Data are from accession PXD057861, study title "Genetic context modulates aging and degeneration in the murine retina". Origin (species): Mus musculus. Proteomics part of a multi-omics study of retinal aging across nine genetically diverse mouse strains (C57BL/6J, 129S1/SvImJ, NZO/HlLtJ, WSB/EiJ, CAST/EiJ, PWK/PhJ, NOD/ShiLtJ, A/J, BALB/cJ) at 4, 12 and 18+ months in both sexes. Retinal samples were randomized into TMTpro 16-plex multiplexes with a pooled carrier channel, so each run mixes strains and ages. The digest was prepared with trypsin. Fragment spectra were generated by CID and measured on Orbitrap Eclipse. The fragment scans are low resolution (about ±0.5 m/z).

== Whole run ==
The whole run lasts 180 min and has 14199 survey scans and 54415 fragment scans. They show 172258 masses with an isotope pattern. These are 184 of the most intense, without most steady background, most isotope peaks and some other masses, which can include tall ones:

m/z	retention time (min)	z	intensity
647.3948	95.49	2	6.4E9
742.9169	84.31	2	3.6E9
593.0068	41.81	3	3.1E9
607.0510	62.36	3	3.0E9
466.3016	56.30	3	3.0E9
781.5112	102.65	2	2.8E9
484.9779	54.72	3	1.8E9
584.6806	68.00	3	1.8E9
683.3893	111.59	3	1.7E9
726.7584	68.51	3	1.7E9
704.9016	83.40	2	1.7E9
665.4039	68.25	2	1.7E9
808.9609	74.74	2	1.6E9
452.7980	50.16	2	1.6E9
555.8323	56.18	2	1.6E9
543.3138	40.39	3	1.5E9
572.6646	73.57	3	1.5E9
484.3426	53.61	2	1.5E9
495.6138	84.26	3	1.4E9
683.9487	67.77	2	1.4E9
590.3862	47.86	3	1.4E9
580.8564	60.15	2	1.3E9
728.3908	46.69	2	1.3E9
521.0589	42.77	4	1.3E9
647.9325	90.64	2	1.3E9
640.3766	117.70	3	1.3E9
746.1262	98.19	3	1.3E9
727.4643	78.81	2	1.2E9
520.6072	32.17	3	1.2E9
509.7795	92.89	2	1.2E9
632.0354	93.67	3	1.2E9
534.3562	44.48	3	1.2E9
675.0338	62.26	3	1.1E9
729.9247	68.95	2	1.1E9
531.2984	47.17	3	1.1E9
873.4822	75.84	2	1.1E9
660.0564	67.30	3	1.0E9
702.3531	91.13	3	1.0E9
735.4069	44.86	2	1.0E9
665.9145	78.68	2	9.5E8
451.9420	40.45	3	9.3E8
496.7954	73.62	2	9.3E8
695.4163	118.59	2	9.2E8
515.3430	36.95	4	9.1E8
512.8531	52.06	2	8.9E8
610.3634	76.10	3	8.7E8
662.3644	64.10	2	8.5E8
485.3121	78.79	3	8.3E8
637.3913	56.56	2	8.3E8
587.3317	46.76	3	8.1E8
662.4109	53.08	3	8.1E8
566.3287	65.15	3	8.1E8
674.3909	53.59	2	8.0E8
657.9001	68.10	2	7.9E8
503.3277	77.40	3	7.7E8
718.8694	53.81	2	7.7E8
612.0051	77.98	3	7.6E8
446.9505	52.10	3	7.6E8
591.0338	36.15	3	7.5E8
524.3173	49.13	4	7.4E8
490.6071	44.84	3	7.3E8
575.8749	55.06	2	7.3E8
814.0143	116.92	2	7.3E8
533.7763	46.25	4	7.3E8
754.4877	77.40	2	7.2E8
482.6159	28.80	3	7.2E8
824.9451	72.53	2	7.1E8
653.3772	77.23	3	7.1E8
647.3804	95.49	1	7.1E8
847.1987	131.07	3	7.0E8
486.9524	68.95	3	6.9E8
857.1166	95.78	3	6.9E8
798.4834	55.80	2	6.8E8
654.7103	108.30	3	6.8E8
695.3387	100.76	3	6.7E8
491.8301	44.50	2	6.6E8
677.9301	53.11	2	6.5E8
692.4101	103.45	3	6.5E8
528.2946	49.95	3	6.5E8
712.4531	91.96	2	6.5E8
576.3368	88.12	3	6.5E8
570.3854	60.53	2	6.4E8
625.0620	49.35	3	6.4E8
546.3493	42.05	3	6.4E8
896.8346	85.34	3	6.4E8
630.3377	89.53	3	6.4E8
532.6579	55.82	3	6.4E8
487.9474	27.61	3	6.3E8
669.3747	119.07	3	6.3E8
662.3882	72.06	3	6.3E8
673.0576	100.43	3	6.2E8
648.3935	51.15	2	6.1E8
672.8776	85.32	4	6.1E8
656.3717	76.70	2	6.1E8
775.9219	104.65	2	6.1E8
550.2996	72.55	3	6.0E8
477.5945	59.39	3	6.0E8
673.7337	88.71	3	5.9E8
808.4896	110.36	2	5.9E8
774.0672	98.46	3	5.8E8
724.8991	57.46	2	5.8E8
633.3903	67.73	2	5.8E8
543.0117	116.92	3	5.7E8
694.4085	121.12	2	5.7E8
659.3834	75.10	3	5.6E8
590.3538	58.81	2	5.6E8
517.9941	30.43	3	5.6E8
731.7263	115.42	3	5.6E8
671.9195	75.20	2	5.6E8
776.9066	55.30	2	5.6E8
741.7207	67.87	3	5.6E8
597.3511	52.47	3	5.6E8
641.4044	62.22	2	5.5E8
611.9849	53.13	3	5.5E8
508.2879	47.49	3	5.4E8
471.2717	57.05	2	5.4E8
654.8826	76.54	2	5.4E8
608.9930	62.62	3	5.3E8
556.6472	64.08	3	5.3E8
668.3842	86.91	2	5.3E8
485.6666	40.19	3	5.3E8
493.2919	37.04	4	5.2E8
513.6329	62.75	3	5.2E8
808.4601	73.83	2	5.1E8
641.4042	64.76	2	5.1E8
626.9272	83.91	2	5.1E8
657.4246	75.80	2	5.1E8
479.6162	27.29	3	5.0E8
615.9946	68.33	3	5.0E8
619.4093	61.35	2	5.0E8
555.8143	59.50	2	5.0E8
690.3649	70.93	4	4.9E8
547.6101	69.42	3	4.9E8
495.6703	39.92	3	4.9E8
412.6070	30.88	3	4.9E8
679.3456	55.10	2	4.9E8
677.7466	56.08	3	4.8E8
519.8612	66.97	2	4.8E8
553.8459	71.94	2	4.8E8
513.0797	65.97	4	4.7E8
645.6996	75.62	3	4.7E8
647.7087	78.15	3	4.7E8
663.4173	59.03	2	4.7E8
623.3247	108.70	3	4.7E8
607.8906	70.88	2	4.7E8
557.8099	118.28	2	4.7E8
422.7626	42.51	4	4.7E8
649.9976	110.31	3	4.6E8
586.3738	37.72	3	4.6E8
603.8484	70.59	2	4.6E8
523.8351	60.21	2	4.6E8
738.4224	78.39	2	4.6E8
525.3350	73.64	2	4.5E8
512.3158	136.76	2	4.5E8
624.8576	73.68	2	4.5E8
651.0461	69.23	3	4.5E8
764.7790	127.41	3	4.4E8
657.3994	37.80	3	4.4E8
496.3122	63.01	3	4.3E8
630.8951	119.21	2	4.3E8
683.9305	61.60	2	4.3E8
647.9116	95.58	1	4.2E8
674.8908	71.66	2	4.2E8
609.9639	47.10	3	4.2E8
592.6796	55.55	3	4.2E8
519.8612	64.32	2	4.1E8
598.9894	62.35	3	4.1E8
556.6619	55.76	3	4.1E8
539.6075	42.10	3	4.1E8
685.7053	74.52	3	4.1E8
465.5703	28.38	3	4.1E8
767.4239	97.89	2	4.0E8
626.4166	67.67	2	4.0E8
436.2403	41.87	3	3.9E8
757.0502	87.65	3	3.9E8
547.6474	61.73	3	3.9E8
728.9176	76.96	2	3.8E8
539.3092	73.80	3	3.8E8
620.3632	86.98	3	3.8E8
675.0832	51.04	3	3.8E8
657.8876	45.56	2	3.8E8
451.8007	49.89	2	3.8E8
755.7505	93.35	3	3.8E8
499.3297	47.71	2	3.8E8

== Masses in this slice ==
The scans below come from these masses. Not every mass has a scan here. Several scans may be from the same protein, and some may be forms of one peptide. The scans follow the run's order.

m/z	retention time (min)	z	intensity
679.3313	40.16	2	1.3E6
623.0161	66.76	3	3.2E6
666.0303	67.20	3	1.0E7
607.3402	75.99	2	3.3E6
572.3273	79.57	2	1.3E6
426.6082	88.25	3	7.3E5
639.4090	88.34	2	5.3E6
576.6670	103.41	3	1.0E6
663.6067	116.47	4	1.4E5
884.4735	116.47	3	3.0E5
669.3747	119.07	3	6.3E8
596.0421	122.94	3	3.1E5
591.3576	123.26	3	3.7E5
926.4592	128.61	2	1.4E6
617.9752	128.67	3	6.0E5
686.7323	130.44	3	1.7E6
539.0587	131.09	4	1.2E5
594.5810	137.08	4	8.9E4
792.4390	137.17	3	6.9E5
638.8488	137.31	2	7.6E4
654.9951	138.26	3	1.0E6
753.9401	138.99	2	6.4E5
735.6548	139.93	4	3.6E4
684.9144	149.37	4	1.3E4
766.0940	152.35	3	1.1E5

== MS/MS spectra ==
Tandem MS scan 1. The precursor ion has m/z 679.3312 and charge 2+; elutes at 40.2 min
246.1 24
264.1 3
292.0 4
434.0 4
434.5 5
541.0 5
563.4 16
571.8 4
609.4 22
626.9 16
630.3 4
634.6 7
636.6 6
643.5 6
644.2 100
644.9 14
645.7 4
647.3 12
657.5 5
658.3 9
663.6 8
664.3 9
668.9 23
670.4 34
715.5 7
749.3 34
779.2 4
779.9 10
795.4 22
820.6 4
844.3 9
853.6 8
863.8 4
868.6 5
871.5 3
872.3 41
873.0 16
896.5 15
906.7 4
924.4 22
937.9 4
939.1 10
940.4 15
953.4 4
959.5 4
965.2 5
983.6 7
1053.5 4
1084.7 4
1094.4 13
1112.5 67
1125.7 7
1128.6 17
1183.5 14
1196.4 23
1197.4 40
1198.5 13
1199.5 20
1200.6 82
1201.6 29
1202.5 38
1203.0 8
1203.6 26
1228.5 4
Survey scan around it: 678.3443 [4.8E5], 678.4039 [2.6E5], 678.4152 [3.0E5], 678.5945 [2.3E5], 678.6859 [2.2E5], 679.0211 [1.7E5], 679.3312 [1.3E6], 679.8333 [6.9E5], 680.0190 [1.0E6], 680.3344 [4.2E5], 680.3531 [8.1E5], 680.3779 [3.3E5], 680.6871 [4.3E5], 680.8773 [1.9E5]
Ion assignments: 246.1 y2, 563.4 b2, 609.4 y5, 670.4 parent-H2O(2+), 749.3 b4, 795.4 y7, 896.5 b5, 924.4 y8, 983.6 b6, 1094.4 b7-H2O, 1112.5 b7, 1183.5 b8
Possible sequences:
* [TMTpro]-EEGEFSEAR	99%
From: Tubulin alpha-1A chain (Tuba1a, P68369) (or a close relative)

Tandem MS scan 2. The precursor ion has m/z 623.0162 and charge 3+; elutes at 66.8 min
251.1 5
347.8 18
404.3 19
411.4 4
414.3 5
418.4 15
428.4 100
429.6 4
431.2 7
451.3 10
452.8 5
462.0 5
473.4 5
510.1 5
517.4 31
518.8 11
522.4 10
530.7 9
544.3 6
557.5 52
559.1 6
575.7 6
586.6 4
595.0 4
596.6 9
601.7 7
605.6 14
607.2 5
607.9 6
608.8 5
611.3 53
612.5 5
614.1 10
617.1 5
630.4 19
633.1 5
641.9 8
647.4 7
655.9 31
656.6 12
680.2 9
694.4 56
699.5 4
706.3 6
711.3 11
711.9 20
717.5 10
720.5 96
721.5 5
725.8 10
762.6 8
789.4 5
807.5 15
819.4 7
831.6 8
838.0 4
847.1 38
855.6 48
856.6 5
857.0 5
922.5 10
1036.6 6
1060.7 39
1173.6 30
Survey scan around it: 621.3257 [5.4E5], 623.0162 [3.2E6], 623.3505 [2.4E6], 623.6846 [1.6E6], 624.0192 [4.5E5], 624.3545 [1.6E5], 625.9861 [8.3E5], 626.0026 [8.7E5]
Ion assignments: 347.8 y6(2+), 404.3 y7(2+), 418.4 b1, 428.4 y4, 451.3 y12(3+), 452.8 y8-H2O(2+), 462.0 y8(2+), 517.4 b2, 518.8 y9(2+), 530.7 b7(2+), 557.5 y5, 630.4 b3, 655.9 b9(2+), 694.4 y6, 699.5 b4-H2O, 717.5 b4, 720.5 b10(2+), 725.8 y13(2+), 807.5 y7, 831.6 b5, 838.0 b13-H2O(2+), 847.1 b13(2+), 922.5 y8, 1036.6 y9, 1060.7 b7, 1173.6 b8
Possible sequences:
* [TMTpro]-LVLSNNDLHEPGVR	99%
From: Ribonuclease inhibitor (Rnh1, Q91VI7)

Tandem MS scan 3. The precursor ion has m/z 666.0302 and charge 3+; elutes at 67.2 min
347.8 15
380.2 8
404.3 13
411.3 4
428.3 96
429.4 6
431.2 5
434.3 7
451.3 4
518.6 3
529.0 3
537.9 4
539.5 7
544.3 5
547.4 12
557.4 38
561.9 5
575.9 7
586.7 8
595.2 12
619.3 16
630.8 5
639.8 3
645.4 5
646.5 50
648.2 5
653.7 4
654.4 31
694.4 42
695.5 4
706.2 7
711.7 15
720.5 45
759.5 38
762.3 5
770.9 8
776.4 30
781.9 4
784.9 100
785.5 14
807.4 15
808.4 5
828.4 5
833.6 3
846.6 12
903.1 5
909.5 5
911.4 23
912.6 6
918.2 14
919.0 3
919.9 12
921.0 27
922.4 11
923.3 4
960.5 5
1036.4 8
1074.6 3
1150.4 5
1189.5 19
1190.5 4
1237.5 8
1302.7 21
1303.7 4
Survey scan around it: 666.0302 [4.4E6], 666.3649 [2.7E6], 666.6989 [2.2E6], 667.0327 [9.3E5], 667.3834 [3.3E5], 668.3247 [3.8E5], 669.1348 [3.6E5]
Compared with scan 2, the neutral mass is about 129.04 Da heavier. The peaks in common include that scan's y4, y5, y6, y6(2+), y7, y7(2+), y8 and y9. Shifted by that mass: scan 2's b1 to 547.4 (b2 here), b2 to 646.5 (b3 here), b3 to 759.5 (b4 here), b4 to 846.6 (b5 here), b5 to 960.5 (b6 here).
Ion assignments: 347.8 y6(2+), 404.3 y7(2+), 411.3 y4-NH3, 428.3 y4, 429.4 y4 13C, 434.3 b1, 537.9 b7(2+), 547.4 b2, 557.4 y5, 575.9 y10(2+), 595.2 b8(2+), 619.3 y11(2+), 646.5 b3, 694.4 y6, 695.5 y6 13C, 711.7 b10-H2O(2+), 720.5 b10(2+), 759.5 b4, 781.9 y14(2+), 784.9 b11(2+), 807.4 y7, 808.4 y7 13C, 833.6 b12(2+), 846.6 b5, 911.4 b14(2+), 922.4 y8, 923.3 y8 13C, 960.5 b6, 1036.4 y9, 1074.6 b7, 1150.4 y10, 1189.5 b8, 1190.5 b8 13C, 1237.5 y11, 1302.7 b9, 1303.7 b9 13C
Possible sequences:
* [TMTpro]-ELVLSNNDLHEPGVR	99%
From: Ribonuclease inhibitor (Rnh1, Q91VI7)

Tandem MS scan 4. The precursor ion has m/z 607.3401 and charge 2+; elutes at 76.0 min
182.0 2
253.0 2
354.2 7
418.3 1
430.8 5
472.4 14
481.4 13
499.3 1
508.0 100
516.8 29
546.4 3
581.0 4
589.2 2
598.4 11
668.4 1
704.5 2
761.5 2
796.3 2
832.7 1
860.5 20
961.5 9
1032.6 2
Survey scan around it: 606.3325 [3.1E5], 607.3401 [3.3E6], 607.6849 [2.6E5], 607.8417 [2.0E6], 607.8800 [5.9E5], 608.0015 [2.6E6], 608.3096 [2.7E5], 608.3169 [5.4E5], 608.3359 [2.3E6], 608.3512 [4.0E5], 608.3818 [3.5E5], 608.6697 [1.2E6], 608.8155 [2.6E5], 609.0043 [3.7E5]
Ion assignments: 182.0 y1, 253.0 y2, 354.2 y3, 418.3 b1, 546.4 b2, 598.4 parent-H2O(2+), 704.5 b4, 761.5 b5, 796.3 y8, 860.5 b6, 961.5 b7, 1032.6 b8
Possible sequences:
* [TMTpro]-LQGTGVTAY	99%
From: Retinol dehydrogenase 12 (Rdh12, Q8BYK4)

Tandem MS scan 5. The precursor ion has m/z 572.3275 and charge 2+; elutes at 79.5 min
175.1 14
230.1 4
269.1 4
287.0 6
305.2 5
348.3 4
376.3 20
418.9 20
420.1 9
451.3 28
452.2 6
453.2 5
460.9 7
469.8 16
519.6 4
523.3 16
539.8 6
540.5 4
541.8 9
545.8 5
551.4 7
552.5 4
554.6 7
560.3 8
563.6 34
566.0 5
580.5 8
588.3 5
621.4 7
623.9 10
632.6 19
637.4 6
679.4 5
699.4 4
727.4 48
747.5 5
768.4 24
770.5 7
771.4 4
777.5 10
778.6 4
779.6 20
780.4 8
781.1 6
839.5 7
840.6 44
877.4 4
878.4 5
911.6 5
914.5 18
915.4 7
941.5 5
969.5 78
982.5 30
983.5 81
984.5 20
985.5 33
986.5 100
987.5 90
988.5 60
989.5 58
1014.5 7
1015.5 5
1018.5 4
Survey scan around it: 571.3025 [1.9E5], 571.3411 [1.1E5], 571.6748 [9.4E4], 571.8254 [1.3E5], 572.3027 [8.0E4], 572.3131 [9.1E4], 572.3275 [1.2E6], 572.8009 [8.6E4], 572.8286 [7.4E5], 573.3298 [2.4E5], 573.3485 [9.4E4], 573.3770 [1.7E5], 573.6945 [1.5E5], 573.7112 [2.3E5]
Ion assignments: 175.1 y1, 348.3 a1, 376.3 b1, 523.3 b2, 563.6 parent-H2O(2+), 580.5 b3, 621.4 y5, 699.4 a4, 727.4 b4, 768.4 y6, 840.6 b5, 969.5 b6
Possible sequences:
* [TMTpro]-AFGFIER	99%
From: Cold shock domain-containing protein E1 (Csde1, Q91W50)

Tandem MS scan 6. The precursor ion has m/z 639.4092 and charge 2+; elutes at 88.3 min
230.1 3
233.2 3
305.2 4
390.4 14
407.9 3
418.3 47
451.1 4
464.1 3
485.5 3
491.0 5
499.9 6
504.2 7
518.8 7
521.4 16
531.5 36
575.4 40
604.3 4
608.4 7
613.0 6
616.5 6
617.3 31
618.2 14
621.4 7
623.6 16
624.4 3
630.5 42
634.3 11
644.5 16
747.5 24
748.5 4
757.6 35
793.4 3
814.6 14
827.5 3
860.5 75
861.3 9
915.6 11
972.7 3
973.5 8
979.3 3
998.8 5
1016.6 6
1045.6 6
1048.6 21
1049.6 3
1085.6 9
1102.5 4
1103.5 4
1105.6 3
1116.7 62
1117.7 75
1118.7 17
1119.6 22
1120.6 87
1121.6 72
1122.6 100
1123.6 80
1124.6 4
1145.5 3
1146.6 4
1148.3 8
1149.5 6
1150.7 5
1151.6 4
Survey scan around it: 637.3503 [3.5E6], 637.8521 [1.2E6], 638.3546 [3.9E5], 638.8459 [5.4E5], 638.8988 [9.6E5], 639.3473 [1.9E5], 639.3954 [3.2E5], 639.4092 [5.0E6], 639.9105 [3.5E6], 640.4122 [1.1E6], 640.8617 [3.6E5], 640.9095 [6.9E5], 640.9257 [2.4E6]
Ion assignments: 390.4 a1, 418.3 b1, 504.2 y5-NH3, 521.4 y5, 531.5 b2, 616.5 a3, 617.3 y6-NH3, 618.2 y6-NH3 13C, 630.5 parent-H2O(2+), 634.3 y6, 644.5 b3, 747.5 y7, 748.5 y7 13C, 757.6 b4, 814.6 b5, 860.5 y8, 915.6 b6, 998.8 b7-H2O, 1016.6 b7, 1085.6 b8-H2O
Possible sequences:
* [TMTpro]-LLIIGTTSR	99%
From: Vesicle-fusing ATPase (Nsf, P46460)

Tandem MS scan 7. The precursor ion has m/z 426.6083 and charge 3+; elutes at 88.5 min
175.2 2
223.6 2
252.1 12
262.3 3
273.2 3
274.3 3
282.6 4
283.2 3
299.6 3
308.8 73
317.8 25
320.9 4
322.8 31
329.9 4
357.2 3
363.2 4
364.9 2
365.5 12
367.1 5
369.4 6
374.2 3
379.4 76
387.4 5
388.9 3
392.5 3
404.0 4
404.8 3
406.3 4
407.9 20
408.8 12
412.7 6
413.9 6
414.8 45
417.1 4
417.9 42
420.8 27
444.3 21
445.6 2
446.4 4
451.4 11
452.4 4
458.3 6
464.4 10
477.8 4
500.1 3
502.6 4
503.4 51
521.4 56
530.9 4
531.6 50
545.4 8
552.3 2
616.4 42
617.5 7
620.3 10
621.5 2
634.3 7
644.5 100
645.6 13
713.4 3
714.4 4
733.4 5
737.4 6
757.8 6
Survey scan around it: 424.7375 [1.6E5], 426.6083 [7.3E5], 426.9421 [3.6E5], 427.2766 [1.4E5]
The same neutral mass as scan 6, at another charge and at about the same time. Shared peaks include that scan's b2, b3, y5 and y6.
Ion assignments: 175.2 y1, 262.3 y2, 317.8 y6(2+), 363.2 y3, 365.5 y7-H2O(2+), 379.4 b4(2+), 407.9 b5(2+), 420.8 parent-H2O(3+), 464.4 y4, 503.4 a2, 521.4 y5, 531.6 b2, 616.4 a3, 634.3 y6, 644.5 b3, 645.6 b3 13C
Possible sequences:
* [TMTpro]-LLIIGTTSR	99%
From: Vesicle-fusing ATPase (Nsf, P46460)

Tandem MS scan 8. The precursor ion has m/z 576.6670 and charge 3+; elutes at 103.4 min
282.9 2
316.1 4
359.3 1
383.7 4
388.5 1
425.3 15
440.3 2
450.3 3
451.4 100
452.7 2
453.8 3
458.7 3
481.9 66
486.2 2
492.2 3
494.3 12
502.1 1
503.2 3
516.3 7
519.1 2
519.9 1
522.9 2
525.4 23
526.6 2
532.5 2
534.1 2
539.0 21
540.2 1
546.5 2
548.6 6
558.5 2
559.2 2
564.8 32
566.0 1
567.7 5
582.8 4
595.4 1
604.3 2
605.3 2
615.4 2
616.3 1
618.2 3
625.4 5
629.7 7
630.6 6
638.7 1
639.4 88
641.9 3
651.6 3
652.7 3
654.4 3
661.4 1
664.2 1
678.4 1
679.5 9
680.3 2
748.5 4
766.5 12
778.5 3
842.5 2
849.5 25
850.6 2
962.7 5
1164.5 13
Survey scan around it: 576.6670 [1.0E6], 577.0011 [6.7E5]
Ion assignments: 383.7 y4(2+), 425.3 b4(2+), 451.4 y1, 481.9 b5(2+), 516.3 b6-H2O(2+), 525.4 b6(2+), 546.5 y2-H2O, 582.8 b7(2+), 639.4 b8(2+), 679.5 y3, 748.5 y4-H2O, 766.5 y4, 778.5 b3, 849.5 b4, 850.6 b4 13C, 962.7 b5, 1164.5 b7
Possible sequences:
* [TMTpro]-YFYAISDIK[TMTpro]	99%
From: Netrin-G1 (Ntng1, Q8R4G0)

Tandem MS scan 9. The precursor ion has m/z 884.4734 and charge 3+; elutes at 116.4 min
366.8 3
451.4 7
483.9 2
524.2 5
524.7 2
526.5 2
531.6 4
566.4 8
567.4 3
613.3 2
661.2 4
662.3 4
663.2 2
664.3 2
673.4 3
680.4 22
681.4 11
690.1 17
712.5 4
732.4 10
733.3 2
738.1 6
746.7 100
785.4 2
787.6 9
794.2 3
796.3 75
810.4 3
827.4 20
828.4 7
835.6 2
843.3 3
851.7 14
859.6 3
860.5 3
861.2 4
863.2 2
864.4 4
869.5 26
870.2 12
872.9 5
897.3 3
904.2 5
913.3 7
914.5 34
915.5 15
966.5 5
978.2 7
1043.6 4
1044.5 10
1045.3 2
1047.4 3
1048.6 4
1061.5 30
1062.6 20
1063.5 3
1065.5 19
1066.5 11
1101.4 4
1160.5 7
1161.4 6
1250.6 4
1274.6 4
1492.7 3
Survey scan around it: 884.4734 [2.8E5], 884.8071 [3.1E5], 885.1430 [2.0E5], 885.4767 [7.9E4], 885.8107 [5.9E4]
Ion assignments: 451.4 y1, 566.4 y2, 567.4 y2 13C, 662.3 y3-H2O, 663.2 y3-H2O 13C, 680.4 y3, 681.4 y3 13C, 690.1 b10(2+), 732.4 b4, 733.3 b4 13C, 746.7 b11(2+), 796.3 b12(2+), 810.4 y4-NH3, 827.4 y4, 828.4 y4 13C, 869.5 b13(2+), 914.5 y5, 915.5 y5 13C, 966.5 b6, 1044.5 y6-NH3, 1045.3 y6-NH3 13C, 1048.6 b7-NH3, 1061.5 y6, 1062.6 y6 13C, 1065.5 b7, 1066.5 b7 13C, 1160.5 y7, 1161.4 y7 13C, 1250.6 b9
Possible sequences:
* [TMTpro]-NNQAFSVGQQLVFSFNDK[TMTpro]	99%
From: Vesicle-fusing ATPase (Nsf, P46460)

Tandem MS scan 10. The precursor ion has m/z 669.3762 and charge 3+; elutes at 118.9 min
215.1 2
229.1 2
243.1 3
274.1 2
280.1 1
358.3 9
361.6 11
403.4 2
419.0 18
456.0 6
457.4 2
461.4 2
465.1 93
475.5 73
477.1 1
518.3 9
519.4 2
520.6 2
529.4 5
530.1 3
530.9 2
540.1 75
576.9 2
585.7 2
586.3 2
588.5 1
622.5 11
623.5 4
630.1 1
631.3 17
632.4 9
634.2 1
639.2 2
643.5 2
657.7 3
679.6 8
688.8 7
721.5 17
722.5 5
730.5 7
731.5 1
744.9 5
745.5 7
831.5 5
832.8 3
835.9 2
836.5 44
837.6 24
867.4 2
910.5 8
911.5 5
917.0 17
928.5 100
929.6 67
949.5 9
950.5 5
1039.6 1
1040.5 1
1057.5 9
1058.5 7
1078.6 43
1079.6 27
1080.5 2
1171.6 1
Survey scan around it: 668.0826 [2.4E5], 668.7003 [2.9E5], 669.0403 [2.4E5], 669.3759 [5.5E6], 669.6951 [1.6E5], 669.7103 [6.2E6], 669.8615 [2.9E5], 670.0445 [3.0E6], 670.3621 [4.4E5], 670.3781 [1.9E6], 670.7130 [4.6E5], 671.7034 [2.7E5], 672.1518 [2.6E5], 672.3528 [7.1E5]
Ion assignments: 274.1 y2, 419.0 b5(2+), 457.4 b2-H2O, 465.1 y8(2+), 518.3 y4, 519.4 y4 13C, 529.4 y9(2+), 540.1 b7(2+), 576.9 y10-H2O(2+), 585.7 y10(2+), 622.5 b3, 623.5 b3 13C, 631.3 y5, 632.4 y5 13C, 679.6 b10-H2O(2+), 721.5 b4, 722.5 b4 13C, 730.5 y6, 731.5 y6 13C, 744.9 b11(2+), 831.5 y7, 836.5 b5, 837.6 b5 13C, 867.4 b13(2+), 910.5 y8-H2O, 911.5 y8-H2O 13C, 917.0 b14(2+), 928.5 y8, 929.6 y8 13C, 949.5 b6, 950.5 b6 13C, 1057.5 y9, 1058.5 y9 13C, 1078.6 b7, 1079.6 b7 13C
Possible sequences:
* [TMTpro]-AVFVDLEPTVIDEVR	99%
From: Tubulin alpha-1A chain (Tuba1a, P68369) (or a close relative)

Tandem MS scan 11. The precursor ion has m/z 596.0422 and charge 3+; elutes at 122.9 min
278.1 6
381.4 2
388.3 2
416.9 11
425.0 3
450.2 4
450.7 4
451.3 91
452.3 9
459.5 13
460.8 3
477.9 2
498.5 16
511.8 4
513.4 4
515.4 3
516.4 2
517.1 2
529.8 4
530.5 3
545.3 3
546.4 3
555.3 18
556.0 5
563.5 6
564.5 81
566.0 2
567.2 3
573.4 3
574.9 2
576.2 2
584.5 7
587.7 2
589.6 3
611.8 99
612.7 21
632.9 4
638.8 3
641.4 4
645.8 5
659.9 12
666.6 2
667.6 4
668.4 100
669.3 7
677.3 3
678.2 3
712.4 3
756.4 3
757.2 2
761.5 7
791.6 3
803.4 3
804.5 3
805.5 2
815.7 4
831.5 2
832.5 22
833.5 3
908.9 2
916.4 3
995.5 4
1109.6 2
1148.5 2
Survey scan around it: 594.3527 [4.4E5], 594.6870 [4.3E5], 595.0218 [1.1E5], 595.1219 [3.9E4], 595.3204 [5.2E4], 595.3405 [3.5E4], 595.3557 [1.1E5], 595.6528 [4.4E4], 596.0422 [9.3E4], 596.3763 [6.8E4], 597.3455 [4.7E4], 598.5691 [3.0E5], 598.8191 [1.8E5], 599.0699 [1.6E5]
Ion assignments: 416.9 b5(2+), 451.3 y1, 452.3 y1 13C, 477.9 y5(2+), 498.5 b6(2+), 513.4 y6(2+), 555.3 b7(2+), 564.5 y2, 611.8 b8(2+) or y8(2+), 659.9 b9-H2O(2+) or b9-NH3(2+), 668.4 b9(2+), 761.5 b4, 791.6 y4, 832.5 b5, 833.5 b5 13C, 1109.6 b7
Possible sequences:
* [TMTpro]-LFPVAYNLIK[TMTpro]	98%
From: SEC14-like protein 2 (Sec14l2, Q99J08)

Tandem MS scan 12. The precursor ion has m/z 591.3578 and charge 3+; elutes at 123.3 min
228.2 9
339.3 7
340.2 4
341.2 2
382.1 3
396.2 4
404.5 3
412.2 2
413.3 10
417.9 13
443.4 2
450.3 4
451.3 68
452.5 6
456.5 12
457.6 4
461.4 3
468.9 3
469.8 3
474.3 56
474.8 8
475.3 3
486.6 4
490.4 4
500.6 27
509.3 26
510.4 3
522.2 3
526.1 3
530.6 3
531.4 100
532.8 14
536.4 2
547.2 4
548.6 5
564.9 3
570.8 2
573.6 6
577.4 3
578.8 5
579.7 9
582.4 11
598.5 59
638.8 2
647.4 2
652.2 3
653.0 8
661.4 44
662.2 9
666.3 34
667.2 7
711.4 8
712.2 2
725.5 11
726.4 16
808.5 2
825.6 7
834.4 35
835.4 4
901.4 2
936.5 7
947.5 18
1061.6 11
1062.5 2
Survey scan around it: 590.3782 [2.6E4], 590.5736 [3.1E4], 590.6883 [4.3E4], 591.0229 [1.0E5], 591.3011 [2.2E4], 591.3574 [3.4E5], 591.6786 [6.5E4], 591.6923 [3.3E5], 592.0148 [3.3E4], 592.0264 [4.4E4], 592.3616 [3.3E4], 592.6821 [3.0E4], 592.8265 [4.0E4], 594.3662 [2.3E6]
Ion assignments: 413.3 y4(2+), 417.9 b5(2+), 451.3 y1, 452.5 y1 13C, 469.8 y5(2+), 474.3 b6(2+), 531.4 b7(2+), 598.5 y2, 661.4 b9(2+), 666.3 b3, 667.2 b3 13C, 711.4 y3, 712.2 y3 13C, 808.5 y4-NH3, 825.6 y4, 834.4 b5, 835.4 b5 13C, 947.5 b6, 1061.6 b7, 1062.5 b7 13C
Possible sequences:
* [TMTpro]-VFDPALNLFK[TMTpro]	99%
From: Ubiquitin-protein ligase E3B (Ube3b, Q9ES34)

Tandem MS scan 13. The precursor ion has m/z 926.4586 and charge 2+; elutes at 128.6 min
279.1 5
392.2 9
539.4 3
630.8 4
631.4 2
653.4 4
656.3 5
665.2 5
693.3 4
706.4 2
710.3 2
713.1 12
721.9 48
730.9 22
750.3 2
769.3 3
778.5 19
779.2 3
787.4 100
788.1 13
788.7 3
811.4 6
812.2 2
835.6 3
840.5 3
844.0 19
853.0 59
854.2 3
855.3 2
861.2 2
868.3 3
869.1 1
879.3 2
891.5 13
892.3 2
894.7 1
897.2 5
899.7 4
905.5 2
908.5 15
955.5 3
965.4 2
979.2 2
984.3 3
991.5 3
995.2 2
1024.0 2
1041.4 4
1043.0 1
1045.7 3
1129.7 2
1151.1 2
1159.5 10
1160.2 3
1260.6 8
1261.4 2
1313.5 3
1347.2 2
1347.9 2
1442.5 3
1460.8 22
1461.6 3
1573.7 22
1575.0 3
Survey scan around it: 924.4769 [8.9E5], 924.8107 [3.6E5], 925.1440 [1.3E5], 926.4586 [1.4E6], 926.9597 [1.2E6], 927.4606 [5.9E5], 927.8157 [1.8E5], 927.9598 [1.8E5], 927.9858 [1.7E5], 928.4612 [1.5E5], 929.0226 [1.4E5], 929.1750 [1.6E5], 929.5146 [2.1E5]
Ion assignments: 279.1 y2, 392.2 y3 or b1, 539.4 b2, 653.4 b4, 693.3 y6, 710.3 b5, 811.4 b6, 868.3 b7, 869.1 b7 13C, 955.5 b8, 1041.4 y10, 1159.5 b10, 1260.6 b11, 1313.5 y14, 1460.8 b13 or y15, 1573.7 b14
Possible sequences:
* [TMTpro]-SFGGGTGSGFTSLLME	98%
From: Tubulin alpha-1A chain (Tuba1a, P68369) (or a close relative)

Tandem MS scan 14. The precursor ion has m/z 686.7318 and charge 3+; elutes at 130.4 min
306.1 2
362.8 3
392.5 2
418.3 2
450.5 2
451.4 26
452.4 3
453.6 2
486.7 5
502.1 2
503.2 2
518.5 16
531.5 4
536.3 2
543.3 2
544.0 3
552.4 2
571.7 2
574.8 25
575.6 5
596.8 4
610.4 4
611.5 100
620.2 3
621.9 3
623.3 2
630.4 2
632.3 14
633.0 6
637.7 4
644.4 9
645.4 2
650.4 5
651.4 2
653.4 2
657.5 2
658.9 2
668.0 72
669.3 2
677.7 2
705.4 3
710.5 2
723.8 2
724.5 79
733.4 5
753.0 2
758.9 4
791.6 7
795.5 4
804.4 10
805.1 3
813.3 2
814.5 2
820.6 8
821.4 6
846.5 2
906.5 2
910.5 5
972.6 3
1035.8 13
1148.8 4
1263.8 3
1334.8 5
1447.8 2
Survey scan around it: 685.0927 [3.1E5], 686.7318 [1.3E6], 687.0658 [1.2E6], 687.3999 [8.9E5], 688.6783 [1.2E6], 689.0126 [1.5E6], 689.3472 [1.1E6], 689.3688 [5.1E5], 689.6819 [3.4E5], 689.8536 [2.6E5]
Ion assignments: 362.8 y3(2+), 451.4 y1, 452.4 y1 13C, 518.5 b6(2+), 531.5 b2, 574.8 b7(2+), 611.5 y2, 632.3 b8(2+), 644.4 b3, 645.4 b3 13C, 668.0 b9(2+), 724.5 y3, 791.6 b4, 795.5 y4, 804.4 b11(2+), 906.5 b5, 910.5 y5, 1035.8 b6, 1148.8 b7, 1263.8 b8, 1334.8 b9, 1447.8 b10
Possible sequences:
* [TMTpro]-IIIFDEIDAIC[Carbamidomethyl]K[TMTpro]	99%
From: Vesicle-fusing ATPase (Nsf, P46460)

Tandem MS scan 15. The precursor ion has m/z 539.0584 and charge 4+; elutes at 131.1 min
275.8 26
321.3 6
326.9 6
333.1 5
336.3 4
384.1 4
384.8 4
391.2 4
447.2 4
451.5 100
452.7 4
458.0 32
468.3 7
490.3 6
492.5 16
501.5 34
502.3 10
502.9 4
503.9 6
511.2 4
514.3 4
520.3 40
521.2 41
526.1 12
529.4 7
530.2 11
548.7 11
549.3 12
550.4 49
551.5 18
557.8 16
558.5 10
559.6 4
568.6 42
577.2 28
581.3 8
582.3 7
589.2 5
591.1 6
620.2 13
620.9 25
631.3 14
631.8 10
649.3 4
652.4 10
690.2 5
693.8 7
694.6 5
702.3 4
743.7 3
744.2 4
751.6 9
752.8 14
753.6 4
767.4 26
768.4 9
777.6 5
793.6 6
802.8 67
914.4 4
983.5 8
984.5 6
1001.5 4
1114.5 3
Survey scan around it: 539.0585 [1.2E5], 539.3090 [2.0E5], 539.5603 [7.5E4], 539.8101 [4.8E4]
Ion assignments: 275.8 y2(2+), 451.5 y1, 458.0 b5(2+), 468.3 b1, 492.5 b6-H2O(2+), 501.5 b6(2+), 520.3 y6(2+), 548.7 b7-H2O(2+), 550.4 y2, 551.5 y2 13C, 557.8 b7(2+), 577.2 y7(2+), 581.3 b2, 620.2 y8(2+), 631.3 b8(2+), 652.4 b3, 693.8 y9(2+), 751.6 y10(2+), 752.8 b10(2+), 767.4 b4, 768.4 b4 13C, 777.6 y4, 802.8 b11(2+), 914.4 b5, 983.5 b6-H2O, 984.5 b6-H2O 13C, 1001.5 b6, 1114.5 b7
Possible sequences:
* [TMTpro]-YIADFSLFDQVVK[TMTpro]	99%
From: ATP-sensitive inward rectifier potassium channel 10 (Kcnj10, Q9JM63)

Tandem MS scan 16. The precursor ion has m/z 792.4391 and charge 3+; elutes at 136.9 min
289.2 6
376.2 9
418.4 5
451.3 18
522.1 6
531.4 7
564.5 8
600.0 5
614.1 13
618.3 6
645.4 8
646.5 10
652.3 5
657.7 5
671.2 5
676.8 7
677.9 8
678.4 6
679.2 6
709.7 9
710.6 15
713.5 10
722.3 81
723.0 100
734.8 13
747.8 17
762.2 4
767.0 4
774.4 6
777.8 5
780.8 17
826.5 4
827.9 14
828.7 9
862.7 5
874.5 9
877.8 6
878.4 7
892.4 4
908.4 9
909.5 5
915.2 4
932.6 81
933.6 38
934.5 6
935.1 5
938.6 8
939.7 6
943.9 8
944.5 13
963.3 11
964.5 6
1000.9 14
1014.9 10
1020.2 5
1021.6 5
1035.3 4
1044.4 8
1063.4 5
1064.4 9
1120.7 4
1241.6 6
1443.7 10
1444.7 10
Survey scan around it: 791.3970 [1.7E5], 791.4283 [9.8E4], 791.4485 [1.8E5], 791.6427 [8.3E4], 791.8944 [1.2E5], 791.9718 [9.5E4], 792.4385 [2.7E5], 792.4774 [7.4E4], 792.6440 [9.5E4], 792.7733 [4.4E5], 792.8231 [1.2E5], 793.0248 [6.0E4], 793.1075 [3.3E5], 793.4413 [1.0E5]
Ion assignments: 289.2 y3, 376.2 y4, 418.4 b1, 531.4 b2, 618.3 b3, 652.3 y6, 677.9 b9(2+), 713.5 y13-H2O(2+), 722.3 y13(2+), 734.8 b10(2+), 862.7 b12(2+), 908.4 y8, 909.5 y8 13C, 932.6 b5, 933.6 b5 13C, 935.1 b13-H2O(2+), 944.5 b13(2+), 1000.9 b14(2+), 1021.6 y9, 1120.7 y10, 1443.7 y13, 1444.7 y13 13C
Possible sequences:
* [TMTpro]-IISWQPPEVIQQYLSGGR	99%
From: SEC14-like protein 2 (Sec14l2, Q99J08)

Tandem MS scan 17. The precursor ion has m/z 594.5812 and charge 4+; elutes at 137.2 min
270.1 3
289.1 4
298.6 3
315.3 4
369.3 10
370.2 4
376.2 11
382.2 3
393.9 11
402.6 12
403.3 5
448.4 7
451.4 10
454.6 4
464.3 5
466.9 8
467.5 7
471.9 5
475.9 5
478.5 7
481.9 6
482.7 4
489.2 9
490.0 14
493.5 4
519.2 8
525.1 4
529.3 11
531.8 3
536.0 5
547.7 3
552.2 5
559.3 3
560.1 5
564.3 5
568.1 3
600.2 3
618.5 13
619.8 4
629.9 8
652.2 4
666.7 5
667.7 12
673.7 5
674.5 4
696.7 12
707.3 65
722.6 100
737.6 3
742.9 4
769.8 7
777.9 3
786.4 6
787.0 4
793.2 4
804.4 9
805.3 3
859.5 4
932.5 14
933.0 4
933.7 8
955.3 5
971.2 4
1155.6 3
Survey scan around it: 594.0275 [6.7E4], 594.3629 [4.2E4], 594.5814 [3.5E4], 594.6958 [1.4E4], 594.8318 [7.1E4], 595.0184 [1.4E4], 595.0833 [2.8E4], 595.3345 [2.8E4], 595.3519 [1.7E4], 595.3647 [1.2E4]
Same neutral mass as scan 16, at another charge and at about the same time. Shared peaks include scan 16's b5, y3, y4 and y13(2+).
Ion assignments: 289.1 y3, 376.2 y4, 402.6 b4(2+), 454.6 y8(2+), 466.9 b5(2+), 489.2 y5, 673.7 y12(2+), 722.6 y13(2+), 804.4 b4, 805.3 b4 13C, 932.5 b5
Possible sequences:
* [TMTpro]-IISWQPPEVIQQYLSGGR	99%
From: SEC14-like protein 2 (Sec14l2, Q99J08)

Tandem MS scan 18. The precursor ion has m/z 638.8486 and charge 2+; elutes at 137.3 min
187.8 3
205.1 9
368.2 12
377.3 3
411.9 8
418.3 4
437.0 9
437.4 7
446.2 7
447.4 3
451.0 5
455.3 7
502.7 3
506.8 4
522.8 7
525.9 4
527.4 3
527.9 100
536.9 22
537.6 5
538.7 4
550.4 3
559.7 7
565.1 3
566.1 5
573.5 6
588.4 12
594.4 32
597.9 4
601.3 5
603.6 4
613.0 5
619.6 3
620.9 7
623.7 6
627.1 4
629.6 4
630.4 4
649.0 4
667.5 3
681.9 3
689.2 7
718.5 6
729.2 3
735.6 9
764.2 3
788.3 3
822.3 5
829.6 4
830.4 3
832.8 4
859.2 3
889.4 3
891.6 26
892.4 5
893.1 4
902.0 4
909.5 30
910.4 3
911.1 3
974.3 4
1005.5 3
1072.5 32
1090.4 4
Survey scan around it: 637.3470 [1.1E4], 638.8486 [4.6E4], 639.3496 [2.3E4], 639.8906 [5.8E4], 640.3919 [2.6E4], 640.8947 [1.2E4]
Ion assignments: 205.1 y1, 368.2 y2, 418.3 b1, 588.4 b3, 689.2 y5, 735.6 b4, 788.3 y6, 891.6 b6-H2O, 909.5 b6, 910.4 b6 13C, 1072.5 b7
Possible sequences:
* [TMTpro]-IAVFSSYW	99%
From: Protein rogdi homolog (Rogdi, Q3TDK6)

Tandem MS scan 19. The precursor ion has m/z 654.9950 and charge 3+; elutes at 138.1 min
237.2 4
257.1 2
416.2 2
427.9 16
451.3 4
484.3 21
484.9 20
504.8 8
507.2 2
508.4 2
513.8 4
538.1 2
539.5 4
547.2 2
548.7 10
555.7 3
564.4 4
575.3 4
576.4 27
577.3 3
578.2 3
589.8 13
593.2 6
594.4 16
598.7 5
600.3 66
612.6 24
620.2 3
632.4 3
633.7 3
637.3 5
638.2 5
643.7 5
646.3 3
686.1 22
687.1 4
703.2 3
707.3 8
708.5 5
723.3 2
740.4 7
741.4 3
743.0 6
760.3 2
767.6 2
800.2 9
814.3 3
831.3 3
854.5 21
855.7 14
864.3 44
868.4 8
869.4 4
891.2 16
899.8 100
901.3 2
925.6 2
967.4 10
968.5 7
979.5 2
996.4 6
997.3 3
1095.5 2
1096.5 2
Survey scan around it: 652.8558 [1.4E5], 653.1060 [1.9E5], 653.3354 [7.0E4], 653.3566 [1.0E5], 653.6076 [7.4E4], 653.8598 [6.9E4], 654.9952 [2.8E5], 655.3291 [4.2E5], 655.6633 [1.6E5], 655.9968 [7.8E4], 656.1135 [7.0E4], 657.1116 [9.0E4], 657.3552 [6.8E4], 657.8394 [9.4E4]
Ion assignments: 237.2 y2, 427.9 b5(2+), 484.3 b6(2+), 507.2 b2, 548.7 b7(2+), 575.3 y5-H2O, 578.2 b3, 593.2 y5, 612.6 b8(2+), 686.1 b9(2+), 707.3 b4, 723.3 y6-NH3, 740.4 y6, 741.4 y6 13C, 743.0 b10(2+), 800.2 b11(2+), 854.5 b5, 855.7 b5 13C, 864.3 b12(2+), 868.4 y7, 869.4 y7 13C, 899.8 b13(2+), 967.4 b6, 968.5 b6 13C, 996.4 y8, 997.3 y8 13C, 1095.5 b7
Possible sequences:
* [TMTpro]-MAAEFIQQFNNQAF	90%
From: Vesicle-fusing ATPase (Nsf, P46460)

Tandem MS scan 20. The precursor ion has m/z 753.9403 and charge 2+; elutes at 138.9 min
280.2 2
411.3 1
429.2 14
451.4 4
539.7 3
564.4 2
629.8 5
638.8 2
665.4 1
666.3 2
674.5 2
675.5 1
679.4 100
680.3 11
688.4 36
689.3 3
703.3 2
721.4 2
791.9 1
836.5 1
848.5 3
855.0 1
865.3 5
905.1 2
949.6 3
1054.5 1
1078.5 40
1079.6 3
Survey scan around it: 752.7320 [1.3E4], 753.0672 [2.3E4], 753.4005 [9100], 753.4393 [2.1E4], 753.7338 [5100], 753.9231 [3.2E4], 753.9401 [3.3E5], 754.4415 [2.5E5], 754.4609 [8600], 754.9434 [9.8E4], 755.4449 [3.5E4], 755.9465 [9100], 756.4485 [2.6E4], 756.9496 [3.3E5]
Relative to scan 10, this peptide measures about 499.24 Da lighter. The peaks in common include that scan's b5, b6 and b7. Shifted by that mass: scan 10's y8 to 429.2 (y4 here).
Ion assignments: 429.2 y4, 836.5 b5, 949.6 b6, 1078.5 b7, 1079.6 b7 13C
Possible sequences:
* [TMTpro]-AVFVDLEPTVI	90%
From: Tubulin alpha-1A chain (Tuba1a, P68369) (or a close relative)

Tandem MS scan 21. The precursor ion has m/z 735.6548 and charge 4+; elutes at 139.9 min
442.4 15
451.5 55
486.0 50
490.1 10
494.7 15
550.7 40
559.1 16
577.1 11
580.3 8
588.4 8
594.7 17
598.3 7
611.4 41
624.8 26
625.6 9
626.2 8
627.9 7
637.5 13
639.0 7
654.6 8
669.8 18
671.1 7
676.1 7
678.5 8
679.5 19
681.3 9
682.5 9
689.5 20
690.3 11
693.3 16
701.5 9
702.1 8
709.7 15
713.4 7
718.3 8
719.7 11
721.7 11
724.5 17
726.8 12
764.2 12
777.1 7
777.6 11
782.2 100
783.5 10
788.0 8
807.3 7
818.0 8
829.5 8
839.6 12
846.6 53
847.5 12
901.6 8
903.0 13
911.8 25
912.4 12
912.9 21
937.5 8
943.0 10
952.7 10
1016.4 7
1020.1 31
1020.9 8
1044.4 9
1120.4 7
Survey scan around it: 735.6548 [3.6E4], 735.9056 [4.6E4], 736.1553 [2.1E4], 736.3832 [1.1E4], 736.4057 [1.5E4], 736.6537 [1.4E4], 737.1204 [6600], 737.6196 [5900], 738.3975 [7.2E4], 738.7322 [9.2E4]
Ion assignments: 451.5 y1, 588.4 b3, 611.4 y2, 689.5 b10(2+), 701.5 b4, 724.5 y3, 782.2 y10(2+), 846.6 y11(2+), 901.6 b6, 912.4 y12(2+), 1020.1 y14(2+), 1044.4 b16(2+), 1120.4 y16(2+)
Possible sequences:
* [TMTpro]-IAVLSLSEMEPQELELELC[Carbamidomethyl]K[TMTpro]	99%
From: Phosphatidylinositide phosphatase SAC2 (Inpp5f, Q8CDA1)

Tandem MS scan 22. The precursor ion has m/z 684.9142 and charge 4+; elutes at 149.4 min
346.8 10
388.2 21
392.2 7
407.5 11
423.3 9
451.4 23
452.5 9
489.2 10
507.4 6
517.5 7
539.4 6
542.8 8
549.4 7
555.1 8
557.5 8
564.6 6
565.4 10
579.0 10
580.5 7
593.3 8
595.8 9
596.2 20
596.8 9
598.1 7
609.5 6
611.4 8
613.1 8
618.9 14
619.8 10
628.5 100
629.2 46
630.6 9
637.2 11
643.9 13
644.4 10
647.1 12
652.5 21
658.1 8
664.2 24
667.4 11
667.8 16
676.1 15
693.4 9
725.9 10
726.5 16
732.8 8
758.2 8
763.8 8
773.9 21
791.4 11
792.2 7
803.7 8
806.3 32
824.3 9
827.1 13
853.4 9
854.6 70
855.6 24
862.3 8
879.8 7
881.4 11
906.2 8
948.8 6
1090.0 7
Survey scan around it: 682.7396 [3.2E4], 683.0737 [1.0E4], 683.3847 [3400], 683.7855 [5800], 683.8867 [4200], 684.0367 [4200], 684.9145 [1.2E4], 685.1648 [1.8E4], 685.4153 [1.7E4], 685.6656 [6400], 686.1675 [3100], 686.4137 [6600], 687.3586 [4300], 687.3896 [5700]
Ion assignments: 549.4 y12(3+), 652.5 b10(2+), 725.9 b11(2+), 773.9 y11(2+), 854.6 y8, 855.6 y8 13C, 881.4 y13(2+)
Possible sequences:
* [TMTpro]-ALAMTALDVIFK[TMTpro]PALLEGVR	75%
From: Xaa-Arg dipeptidase (Pm20d2, A3KG59), if the peptide is right

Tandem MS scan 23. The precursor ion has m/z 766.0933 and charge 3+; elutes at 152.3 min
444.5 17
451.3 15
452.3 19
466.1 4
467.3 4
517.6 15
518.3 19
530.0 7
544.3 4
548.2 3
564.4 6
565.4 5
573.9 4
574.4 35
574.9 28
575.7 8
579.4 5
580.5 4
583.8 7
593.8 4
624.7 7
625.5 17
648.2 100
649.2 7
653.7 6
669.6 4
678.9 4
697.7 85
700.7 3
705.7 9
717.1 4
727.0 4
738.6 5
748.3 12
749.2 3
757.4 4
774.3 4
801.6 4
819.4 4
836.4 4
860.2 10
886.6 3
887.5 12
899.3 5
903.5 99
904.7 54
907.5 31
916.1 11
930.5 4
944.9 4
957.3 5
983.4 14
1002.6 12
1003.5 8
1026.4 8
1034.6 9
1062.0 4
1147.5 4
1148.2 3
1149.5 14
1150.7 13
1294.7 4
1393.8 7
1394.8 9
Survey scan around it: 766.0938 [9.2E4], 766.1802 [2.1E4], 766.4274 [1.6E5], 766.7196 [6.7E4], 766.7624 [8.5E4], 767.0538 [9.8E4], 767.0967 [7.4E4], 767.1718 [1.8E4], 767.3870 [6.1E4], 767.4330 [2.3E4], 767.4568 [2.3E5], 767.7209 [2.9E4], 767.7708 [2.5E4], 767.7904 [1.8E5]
Ion assignments: 444.5 b5(2+), 452.3 y8(2+), 574.4 b7(2+), 579.4 y5, 648.2 b8(2+), 697.7 b9(2+), 705.7 y12(2+), 757.4 b4-NH3, 774.3 b4, 887.5 b5, 903.5 y8, 904.7 y8 13C, 907.5 b13-H2O(2+), 916.1 b13(2+), 1002.6 y9, 1003.5 y9 13C, 1026.4 b15(2+), 1034.6 b6, 1147.5 b7, 1149.5 y10, 1150.7 y10 13C, 1294.7 b8, 1393.8 b9
Possible sequences:
* [TMTpro]-PEENIFLFVPNLIGYAR	99%
From: CDP-diacylglycerol--inositol 3-phosphatidyltransferase (Cdipt, Q8VDP6)

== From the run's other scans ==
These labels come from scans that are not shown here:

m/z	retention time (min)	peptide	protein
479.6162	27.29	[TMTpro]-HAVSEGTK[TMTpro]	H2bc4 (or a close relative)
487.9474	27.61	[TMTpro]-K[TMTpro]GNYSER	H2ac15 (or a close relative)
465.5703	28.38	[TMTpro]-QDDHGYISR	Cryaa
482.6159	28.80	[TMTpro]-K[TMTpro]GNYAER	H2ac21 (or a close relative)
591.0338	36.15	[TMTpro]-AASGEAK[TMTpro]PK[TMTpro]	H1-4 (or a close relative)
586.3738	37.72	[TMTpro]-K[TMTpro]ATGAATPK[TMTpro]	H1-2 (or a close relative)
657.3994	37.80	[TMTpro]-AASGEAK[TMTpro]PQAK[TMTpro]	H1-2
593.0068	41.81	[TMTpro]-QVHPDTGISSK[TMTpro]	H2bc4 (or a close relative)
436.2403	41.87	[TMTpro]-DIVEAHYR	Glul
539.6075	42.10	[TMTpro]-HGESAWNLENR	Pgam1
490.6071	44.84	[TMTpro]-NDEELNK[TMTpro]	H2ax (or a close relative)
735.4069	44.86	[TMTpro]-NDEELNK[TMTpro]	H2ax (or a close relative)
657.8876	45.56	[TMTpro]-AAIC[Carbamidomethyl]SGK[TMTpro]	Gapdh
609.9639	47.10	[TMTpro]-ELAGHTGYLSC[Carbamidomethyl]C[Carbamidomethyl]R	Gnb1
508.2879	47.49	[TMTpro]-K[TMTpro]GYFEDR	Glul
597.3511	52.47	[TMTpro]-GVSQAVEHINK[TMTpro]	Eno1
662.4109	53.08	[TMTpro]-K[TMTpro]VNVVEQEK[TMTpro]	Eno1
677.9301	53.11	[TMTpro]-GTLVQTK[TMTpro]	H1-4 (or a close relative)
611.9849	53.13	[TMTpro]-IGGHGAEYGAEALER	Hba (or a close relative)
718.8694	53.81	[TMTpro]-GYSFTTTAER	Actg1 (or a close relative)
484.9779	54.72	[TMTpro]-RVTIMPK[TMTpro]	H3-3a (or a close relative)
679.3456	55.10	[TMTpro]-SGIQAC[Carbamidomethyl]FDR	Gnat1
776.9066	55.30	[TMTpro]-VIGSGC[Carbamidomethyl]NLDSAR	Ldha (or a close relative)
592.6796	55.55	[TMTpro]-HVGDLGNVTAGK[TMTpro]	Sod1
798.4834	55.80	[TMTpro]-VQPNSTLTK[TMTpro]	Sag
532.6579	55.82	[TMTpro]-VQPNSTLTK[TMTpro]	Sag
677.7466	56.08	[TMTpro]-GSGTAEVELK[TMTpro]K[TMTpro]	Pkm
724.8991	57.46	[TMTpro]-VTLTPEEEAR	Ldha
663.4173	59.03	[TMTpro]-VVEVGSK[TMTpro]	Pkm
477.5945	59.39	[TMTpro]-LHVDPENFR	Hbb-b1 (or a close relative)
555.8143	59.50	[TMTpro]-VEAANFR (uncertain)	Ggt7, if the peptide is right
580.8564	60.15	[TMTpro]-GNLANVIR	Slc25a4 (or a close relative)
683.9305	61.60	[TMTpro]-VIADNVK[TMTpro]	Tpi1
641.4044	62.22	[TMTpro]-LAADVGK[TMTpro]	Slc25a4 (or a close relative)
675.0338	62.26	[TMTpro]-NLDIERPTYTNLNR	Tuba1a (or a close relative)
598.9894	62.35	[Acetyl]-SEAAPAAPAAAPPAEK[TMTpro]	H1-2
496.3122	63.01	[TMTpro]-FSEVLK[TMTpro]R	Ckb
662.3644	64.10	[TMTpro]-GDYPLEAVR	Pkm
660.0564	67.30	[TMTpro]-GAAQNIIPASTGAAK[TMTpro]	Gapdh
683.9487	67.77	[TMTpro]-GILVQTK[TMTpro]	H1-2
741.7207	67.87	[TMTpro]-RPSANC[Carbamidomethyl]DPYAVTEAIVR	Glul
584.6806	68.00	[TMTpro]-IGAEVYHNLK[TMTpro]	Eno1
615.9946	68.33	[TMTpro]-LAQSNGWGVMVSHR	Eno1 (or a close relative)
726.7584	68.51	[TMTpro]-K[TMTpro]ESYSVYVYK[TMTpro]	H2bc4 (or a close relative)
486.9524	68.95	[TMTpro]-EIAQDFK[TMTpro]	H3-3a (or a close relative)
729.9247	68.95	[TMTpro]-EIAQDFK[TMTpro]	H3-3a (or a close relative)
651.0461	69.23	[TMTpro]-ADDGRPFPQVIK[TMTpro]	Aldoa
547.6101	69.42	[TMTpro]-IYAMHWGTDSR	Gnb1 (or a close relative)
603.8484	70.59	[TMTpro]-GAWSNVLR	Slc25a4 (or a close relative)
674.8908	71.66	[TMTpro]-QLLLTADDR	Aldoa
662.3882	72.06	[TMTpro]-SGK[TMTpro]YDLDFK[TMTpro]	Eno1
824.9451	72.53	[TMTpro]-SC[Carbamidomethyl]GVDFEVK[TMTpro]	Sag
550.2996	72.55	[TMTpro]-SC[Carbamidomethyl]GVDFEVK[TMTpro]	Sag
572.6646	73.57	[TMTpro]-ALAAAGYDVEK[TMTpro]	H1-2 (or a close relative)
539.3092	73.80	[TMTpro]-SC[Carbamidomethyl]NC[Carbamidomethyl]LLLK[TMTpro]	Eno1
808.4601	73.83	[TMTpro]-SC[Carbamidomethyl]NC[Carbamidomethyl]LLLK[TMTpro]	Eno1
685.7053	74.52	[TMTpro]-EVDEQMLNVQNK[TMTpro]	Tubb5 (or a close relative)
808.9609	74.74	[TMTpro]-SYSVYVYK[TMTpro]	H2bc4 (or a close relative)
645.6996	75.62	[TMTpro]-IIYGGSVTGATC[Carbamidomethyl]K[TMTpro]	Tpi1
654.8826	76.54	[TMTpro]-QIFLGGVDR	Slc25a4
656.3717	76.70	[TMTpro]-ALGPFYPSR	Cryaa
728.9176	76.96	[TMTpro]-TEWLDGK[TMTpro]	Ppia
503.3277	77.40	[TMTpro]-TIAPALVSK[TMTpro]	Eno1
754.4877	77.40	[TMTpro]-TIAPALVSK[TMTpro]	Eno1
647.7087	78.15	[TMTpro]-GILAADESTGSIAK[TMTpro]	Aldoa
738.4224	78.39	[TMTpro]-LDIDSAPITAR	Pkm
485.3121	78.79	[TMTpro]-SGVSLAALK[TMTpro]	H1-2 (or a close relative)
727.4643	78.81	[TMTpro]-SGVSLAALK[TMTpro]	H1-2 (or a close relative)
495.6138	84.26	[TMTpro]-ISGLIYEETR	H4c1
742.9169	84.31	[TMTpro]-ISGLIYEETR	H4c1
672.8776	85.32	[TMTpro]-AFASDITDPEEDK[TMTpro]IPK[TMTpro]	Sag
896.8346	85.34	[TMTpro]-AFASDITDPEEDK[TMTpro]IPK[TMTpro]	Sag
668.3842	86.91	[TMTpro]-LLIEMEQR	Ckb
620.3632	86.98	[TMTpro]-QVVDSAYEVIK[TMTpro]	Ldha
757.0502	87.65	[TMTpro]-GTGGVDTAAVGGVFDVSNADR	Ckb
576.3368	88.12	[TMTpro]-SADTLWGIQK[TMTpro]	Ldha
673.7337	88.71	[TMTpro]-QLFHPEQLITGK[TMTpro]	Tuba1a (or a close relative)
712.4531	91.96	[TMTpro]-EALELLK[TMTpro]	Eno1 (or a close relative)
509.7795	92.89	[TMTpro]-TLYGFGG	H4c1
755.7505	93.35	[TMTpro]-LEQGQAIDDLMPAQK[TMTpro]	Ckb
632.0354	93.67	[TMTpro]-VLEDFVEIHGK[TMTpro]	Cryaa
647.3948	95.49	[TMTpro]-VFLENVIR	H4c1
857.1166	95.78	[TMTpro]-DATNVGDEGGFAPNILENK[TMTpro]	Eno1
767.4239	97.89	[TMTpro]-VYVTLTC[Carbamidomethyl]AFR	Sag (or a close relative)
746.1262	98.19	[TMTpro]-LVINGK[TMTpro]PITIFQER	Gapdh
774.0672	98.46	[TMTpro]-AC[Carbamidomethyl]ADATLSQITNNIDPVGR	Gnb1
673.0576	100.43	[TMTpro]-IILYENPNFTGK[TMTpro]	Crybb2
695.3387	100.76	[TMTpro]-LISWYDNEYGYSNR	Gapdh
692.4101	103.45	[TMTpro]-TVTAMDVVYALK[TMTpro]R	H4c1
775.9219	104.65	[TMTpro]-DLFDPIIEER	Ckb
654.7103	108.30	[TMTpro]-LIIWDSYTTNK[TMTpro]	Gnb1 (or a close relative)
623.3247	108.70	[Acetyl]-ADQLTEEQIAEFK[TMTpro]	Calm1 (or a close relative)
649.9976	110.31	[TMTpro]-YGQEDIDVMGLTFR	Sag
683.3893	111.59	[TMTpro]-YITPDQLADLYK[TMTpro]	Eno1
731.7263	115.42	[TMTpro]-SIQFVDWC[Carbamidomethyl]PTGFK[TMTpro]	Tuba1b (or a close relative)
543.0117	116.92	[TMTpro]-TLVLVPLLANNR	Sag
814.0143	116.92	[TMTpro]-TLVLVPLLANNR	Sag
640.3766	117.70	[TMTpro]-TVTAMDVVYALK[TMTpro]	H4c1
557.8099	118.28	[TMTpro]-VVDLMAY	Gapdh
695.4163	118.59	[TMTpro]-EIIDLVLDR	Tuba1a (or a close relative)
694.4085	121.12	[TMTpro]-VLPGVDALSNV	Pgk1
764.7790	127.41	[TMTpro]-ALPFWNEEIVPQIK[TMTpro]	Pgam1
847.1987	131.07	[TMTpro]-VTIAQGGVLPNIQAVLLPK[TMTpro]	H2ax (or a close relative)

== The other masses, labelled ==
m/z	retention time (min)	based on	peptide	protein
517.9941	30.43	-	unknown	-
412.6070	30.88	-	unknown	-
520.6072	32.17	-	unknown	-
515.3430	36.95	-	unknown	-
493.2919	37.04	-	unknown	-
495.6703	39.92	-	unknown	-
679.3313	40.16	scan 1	[TMTpro]-EEGEFSEAR	Tuba1a (or a close relative)
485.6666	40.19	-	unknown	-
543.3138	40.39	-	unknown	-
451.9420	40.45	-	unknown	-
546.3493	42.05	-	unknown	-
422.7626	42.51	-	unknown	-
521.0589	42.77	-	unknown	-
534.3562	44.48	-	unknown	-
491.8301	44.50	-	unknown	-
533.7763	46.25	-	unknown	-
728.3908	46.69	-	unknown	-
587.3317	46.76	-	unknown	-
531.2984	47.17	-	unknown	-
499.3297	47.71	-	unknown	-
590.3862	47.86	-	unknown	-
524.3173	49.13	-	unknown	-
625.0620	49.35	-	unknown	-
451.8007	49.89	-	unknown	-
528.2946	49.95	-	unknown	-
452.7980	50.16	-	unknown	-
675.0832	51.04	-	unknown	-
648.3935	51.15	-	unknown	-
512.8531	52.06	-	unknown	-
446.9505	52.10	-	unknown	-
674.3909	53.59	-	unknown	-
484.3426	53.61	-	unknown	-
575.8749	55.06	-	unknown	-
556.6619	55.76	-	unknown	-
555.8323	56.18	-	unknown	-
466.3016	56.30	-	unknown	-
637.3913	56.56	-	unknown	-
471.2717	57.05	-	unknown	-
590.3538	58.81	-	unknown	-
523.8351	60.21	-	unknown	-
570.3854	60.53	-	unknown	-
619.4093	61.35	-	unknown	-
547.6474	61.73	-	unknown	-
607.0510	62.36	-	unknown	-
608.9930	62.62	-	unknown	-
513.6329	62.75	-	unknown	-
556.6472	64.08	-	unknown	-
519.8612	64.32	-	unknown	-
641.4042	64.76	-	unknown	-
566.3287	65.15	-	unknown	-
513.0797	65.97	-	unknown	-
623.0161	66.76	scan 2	[TMTpro]-LVLSNNDLHEPGVR	Rnh1
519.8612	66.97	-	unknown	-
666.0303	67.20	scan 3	[TMTpro]-ELVLSNNDLHEPGVR	Rnh1
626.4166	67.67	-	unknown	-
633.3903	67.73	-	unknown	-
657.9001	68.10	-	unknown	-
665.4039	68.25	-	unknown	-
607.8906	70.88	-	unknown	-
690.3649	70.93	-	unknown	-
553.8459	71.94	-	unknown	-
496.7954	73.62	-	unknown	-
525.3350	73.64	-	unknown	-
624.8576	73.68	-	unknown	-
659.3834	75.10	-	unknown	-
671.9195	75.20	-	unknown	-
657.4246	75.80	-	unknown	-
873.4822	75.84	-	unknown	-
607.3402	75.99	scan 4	[TMTpro]-LQGTGVTAY	Rdh12
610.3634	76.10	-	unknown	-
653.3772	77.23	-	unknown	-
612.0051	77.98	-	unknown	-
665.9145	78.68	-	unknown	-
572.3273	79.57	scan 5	[TMTpro]-AFGFIER	Csde1
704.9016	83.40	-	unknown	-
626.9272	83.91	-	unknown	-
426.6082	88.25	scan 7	[TMTpro]-LLIIGTTSR	Nsf
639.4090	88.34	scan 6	[TMTpro]-LLIIGTTSR	Nsf
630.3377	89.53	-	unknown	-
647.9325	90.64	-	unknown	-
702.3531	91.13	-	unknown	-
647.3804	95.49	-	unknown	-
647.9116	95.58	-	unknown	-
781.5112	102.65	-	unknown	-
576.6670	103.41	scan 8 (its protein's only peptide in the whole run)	[TMTpro]-YFYAISDIK[TMTpro]	Ntng1 (rests on one peptide)
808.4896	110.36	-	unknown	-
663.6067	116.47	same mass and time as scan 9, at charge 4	[TMTpro]-NNQAFSVGQQLVFSFNDK[TMTpro]	Nsf
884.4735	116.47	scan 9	[TMTpro]-NNQAFSVGQQLVFSFNDK[TMTpro]	Nsf
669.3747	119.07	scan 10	[TMTpro]-AVFVDLEPTVIDEVR	Tuba1a (or a close relative)
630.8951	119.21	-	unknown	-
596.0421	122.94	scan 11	[TMTpro]-LFPVAYNLIK[TMTpro]	Sec14l2
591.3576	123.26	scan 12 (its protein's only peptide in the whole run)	[TMTpro]-VFDPALNLFK[TMTpro]	Ube3b (rests on one peptide)
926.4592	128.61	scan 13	[TMTpro]-SFGGGTGSGFTSLLME	Tuba1a (or a close relative)
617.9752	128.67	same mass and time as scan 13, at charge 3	[TMTpro]-SFGGGTGSGFTSLLME	Tuba1a (or a close relative)
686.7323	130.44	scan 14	[TMTpro]-IIIFDEIDAIC[Carbamidomethyl]K[TMTpro]	Nsf
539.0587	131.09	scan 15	[TMTpro]-YIADFSLFDQVVK[TMTpro]	Kcnj10
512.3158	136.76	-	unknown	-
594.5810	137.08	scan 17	[TMTpro]-IISWQPPEVIQQYLSGGR	Sec14l2
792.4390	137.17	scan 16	[TMTpro]-IISWQPPEVIQQYLSGGR	Sec14l2
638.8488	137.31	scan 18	[TMTpro]-IAVFSSYW	Rogdi
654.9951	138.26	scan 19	[TMTpro]-MAAEFIQQFNNQAF	Nsf
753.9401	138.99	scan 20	[TMTpro]-AVFVDLEPTVI	Tuba1a (or a close relative)
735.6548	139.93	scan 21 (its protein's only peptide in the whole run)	[TMTpro]-IAVLSLSEMEPQELELELC[Carbamidomethyl]K[TMTpro]	Inpp5f (rests on one peptide)
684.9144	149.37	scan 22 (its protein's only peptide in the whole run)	[TMTpro]-ALAMTALDVIFK[TMTpro]PALLEGVR (uncertain)	Pm20d2, if the peptide is right (rests on one peptide)
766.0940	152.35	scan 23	[TMTpro]-PEENIFLFVPNLIGYAR	Cdipt

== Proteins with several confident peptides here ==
- Scans 1, 10, 13 and 20: 4 peptides of Tubulin alpha-1A chain (Tuba1a, P68369). These scans cover residues 65-79, 140-155 and 414-422 of its 451 residues. Each could also come from a close relative.
- Scans 2 and 3: 2 peptides of Ribonuclease inhibitor (Rnh1, Q91VI7). These scans cover residues 169-183 of its 456 residues.
- Scans 6, 7, 9, 14 and 19: 4 peptides of Vesicle-fusing ATPase (Nsf, P46460). These scans cover residues 117-143, 324-335 and 640-648 of its 744 residues.
- Scans 11, 16 and 17: 2 peptides of SEC14-like protein 2 (Sec14l2, Q99J08). These scans cover residues 71-88 and 197-206 of its 403 residues.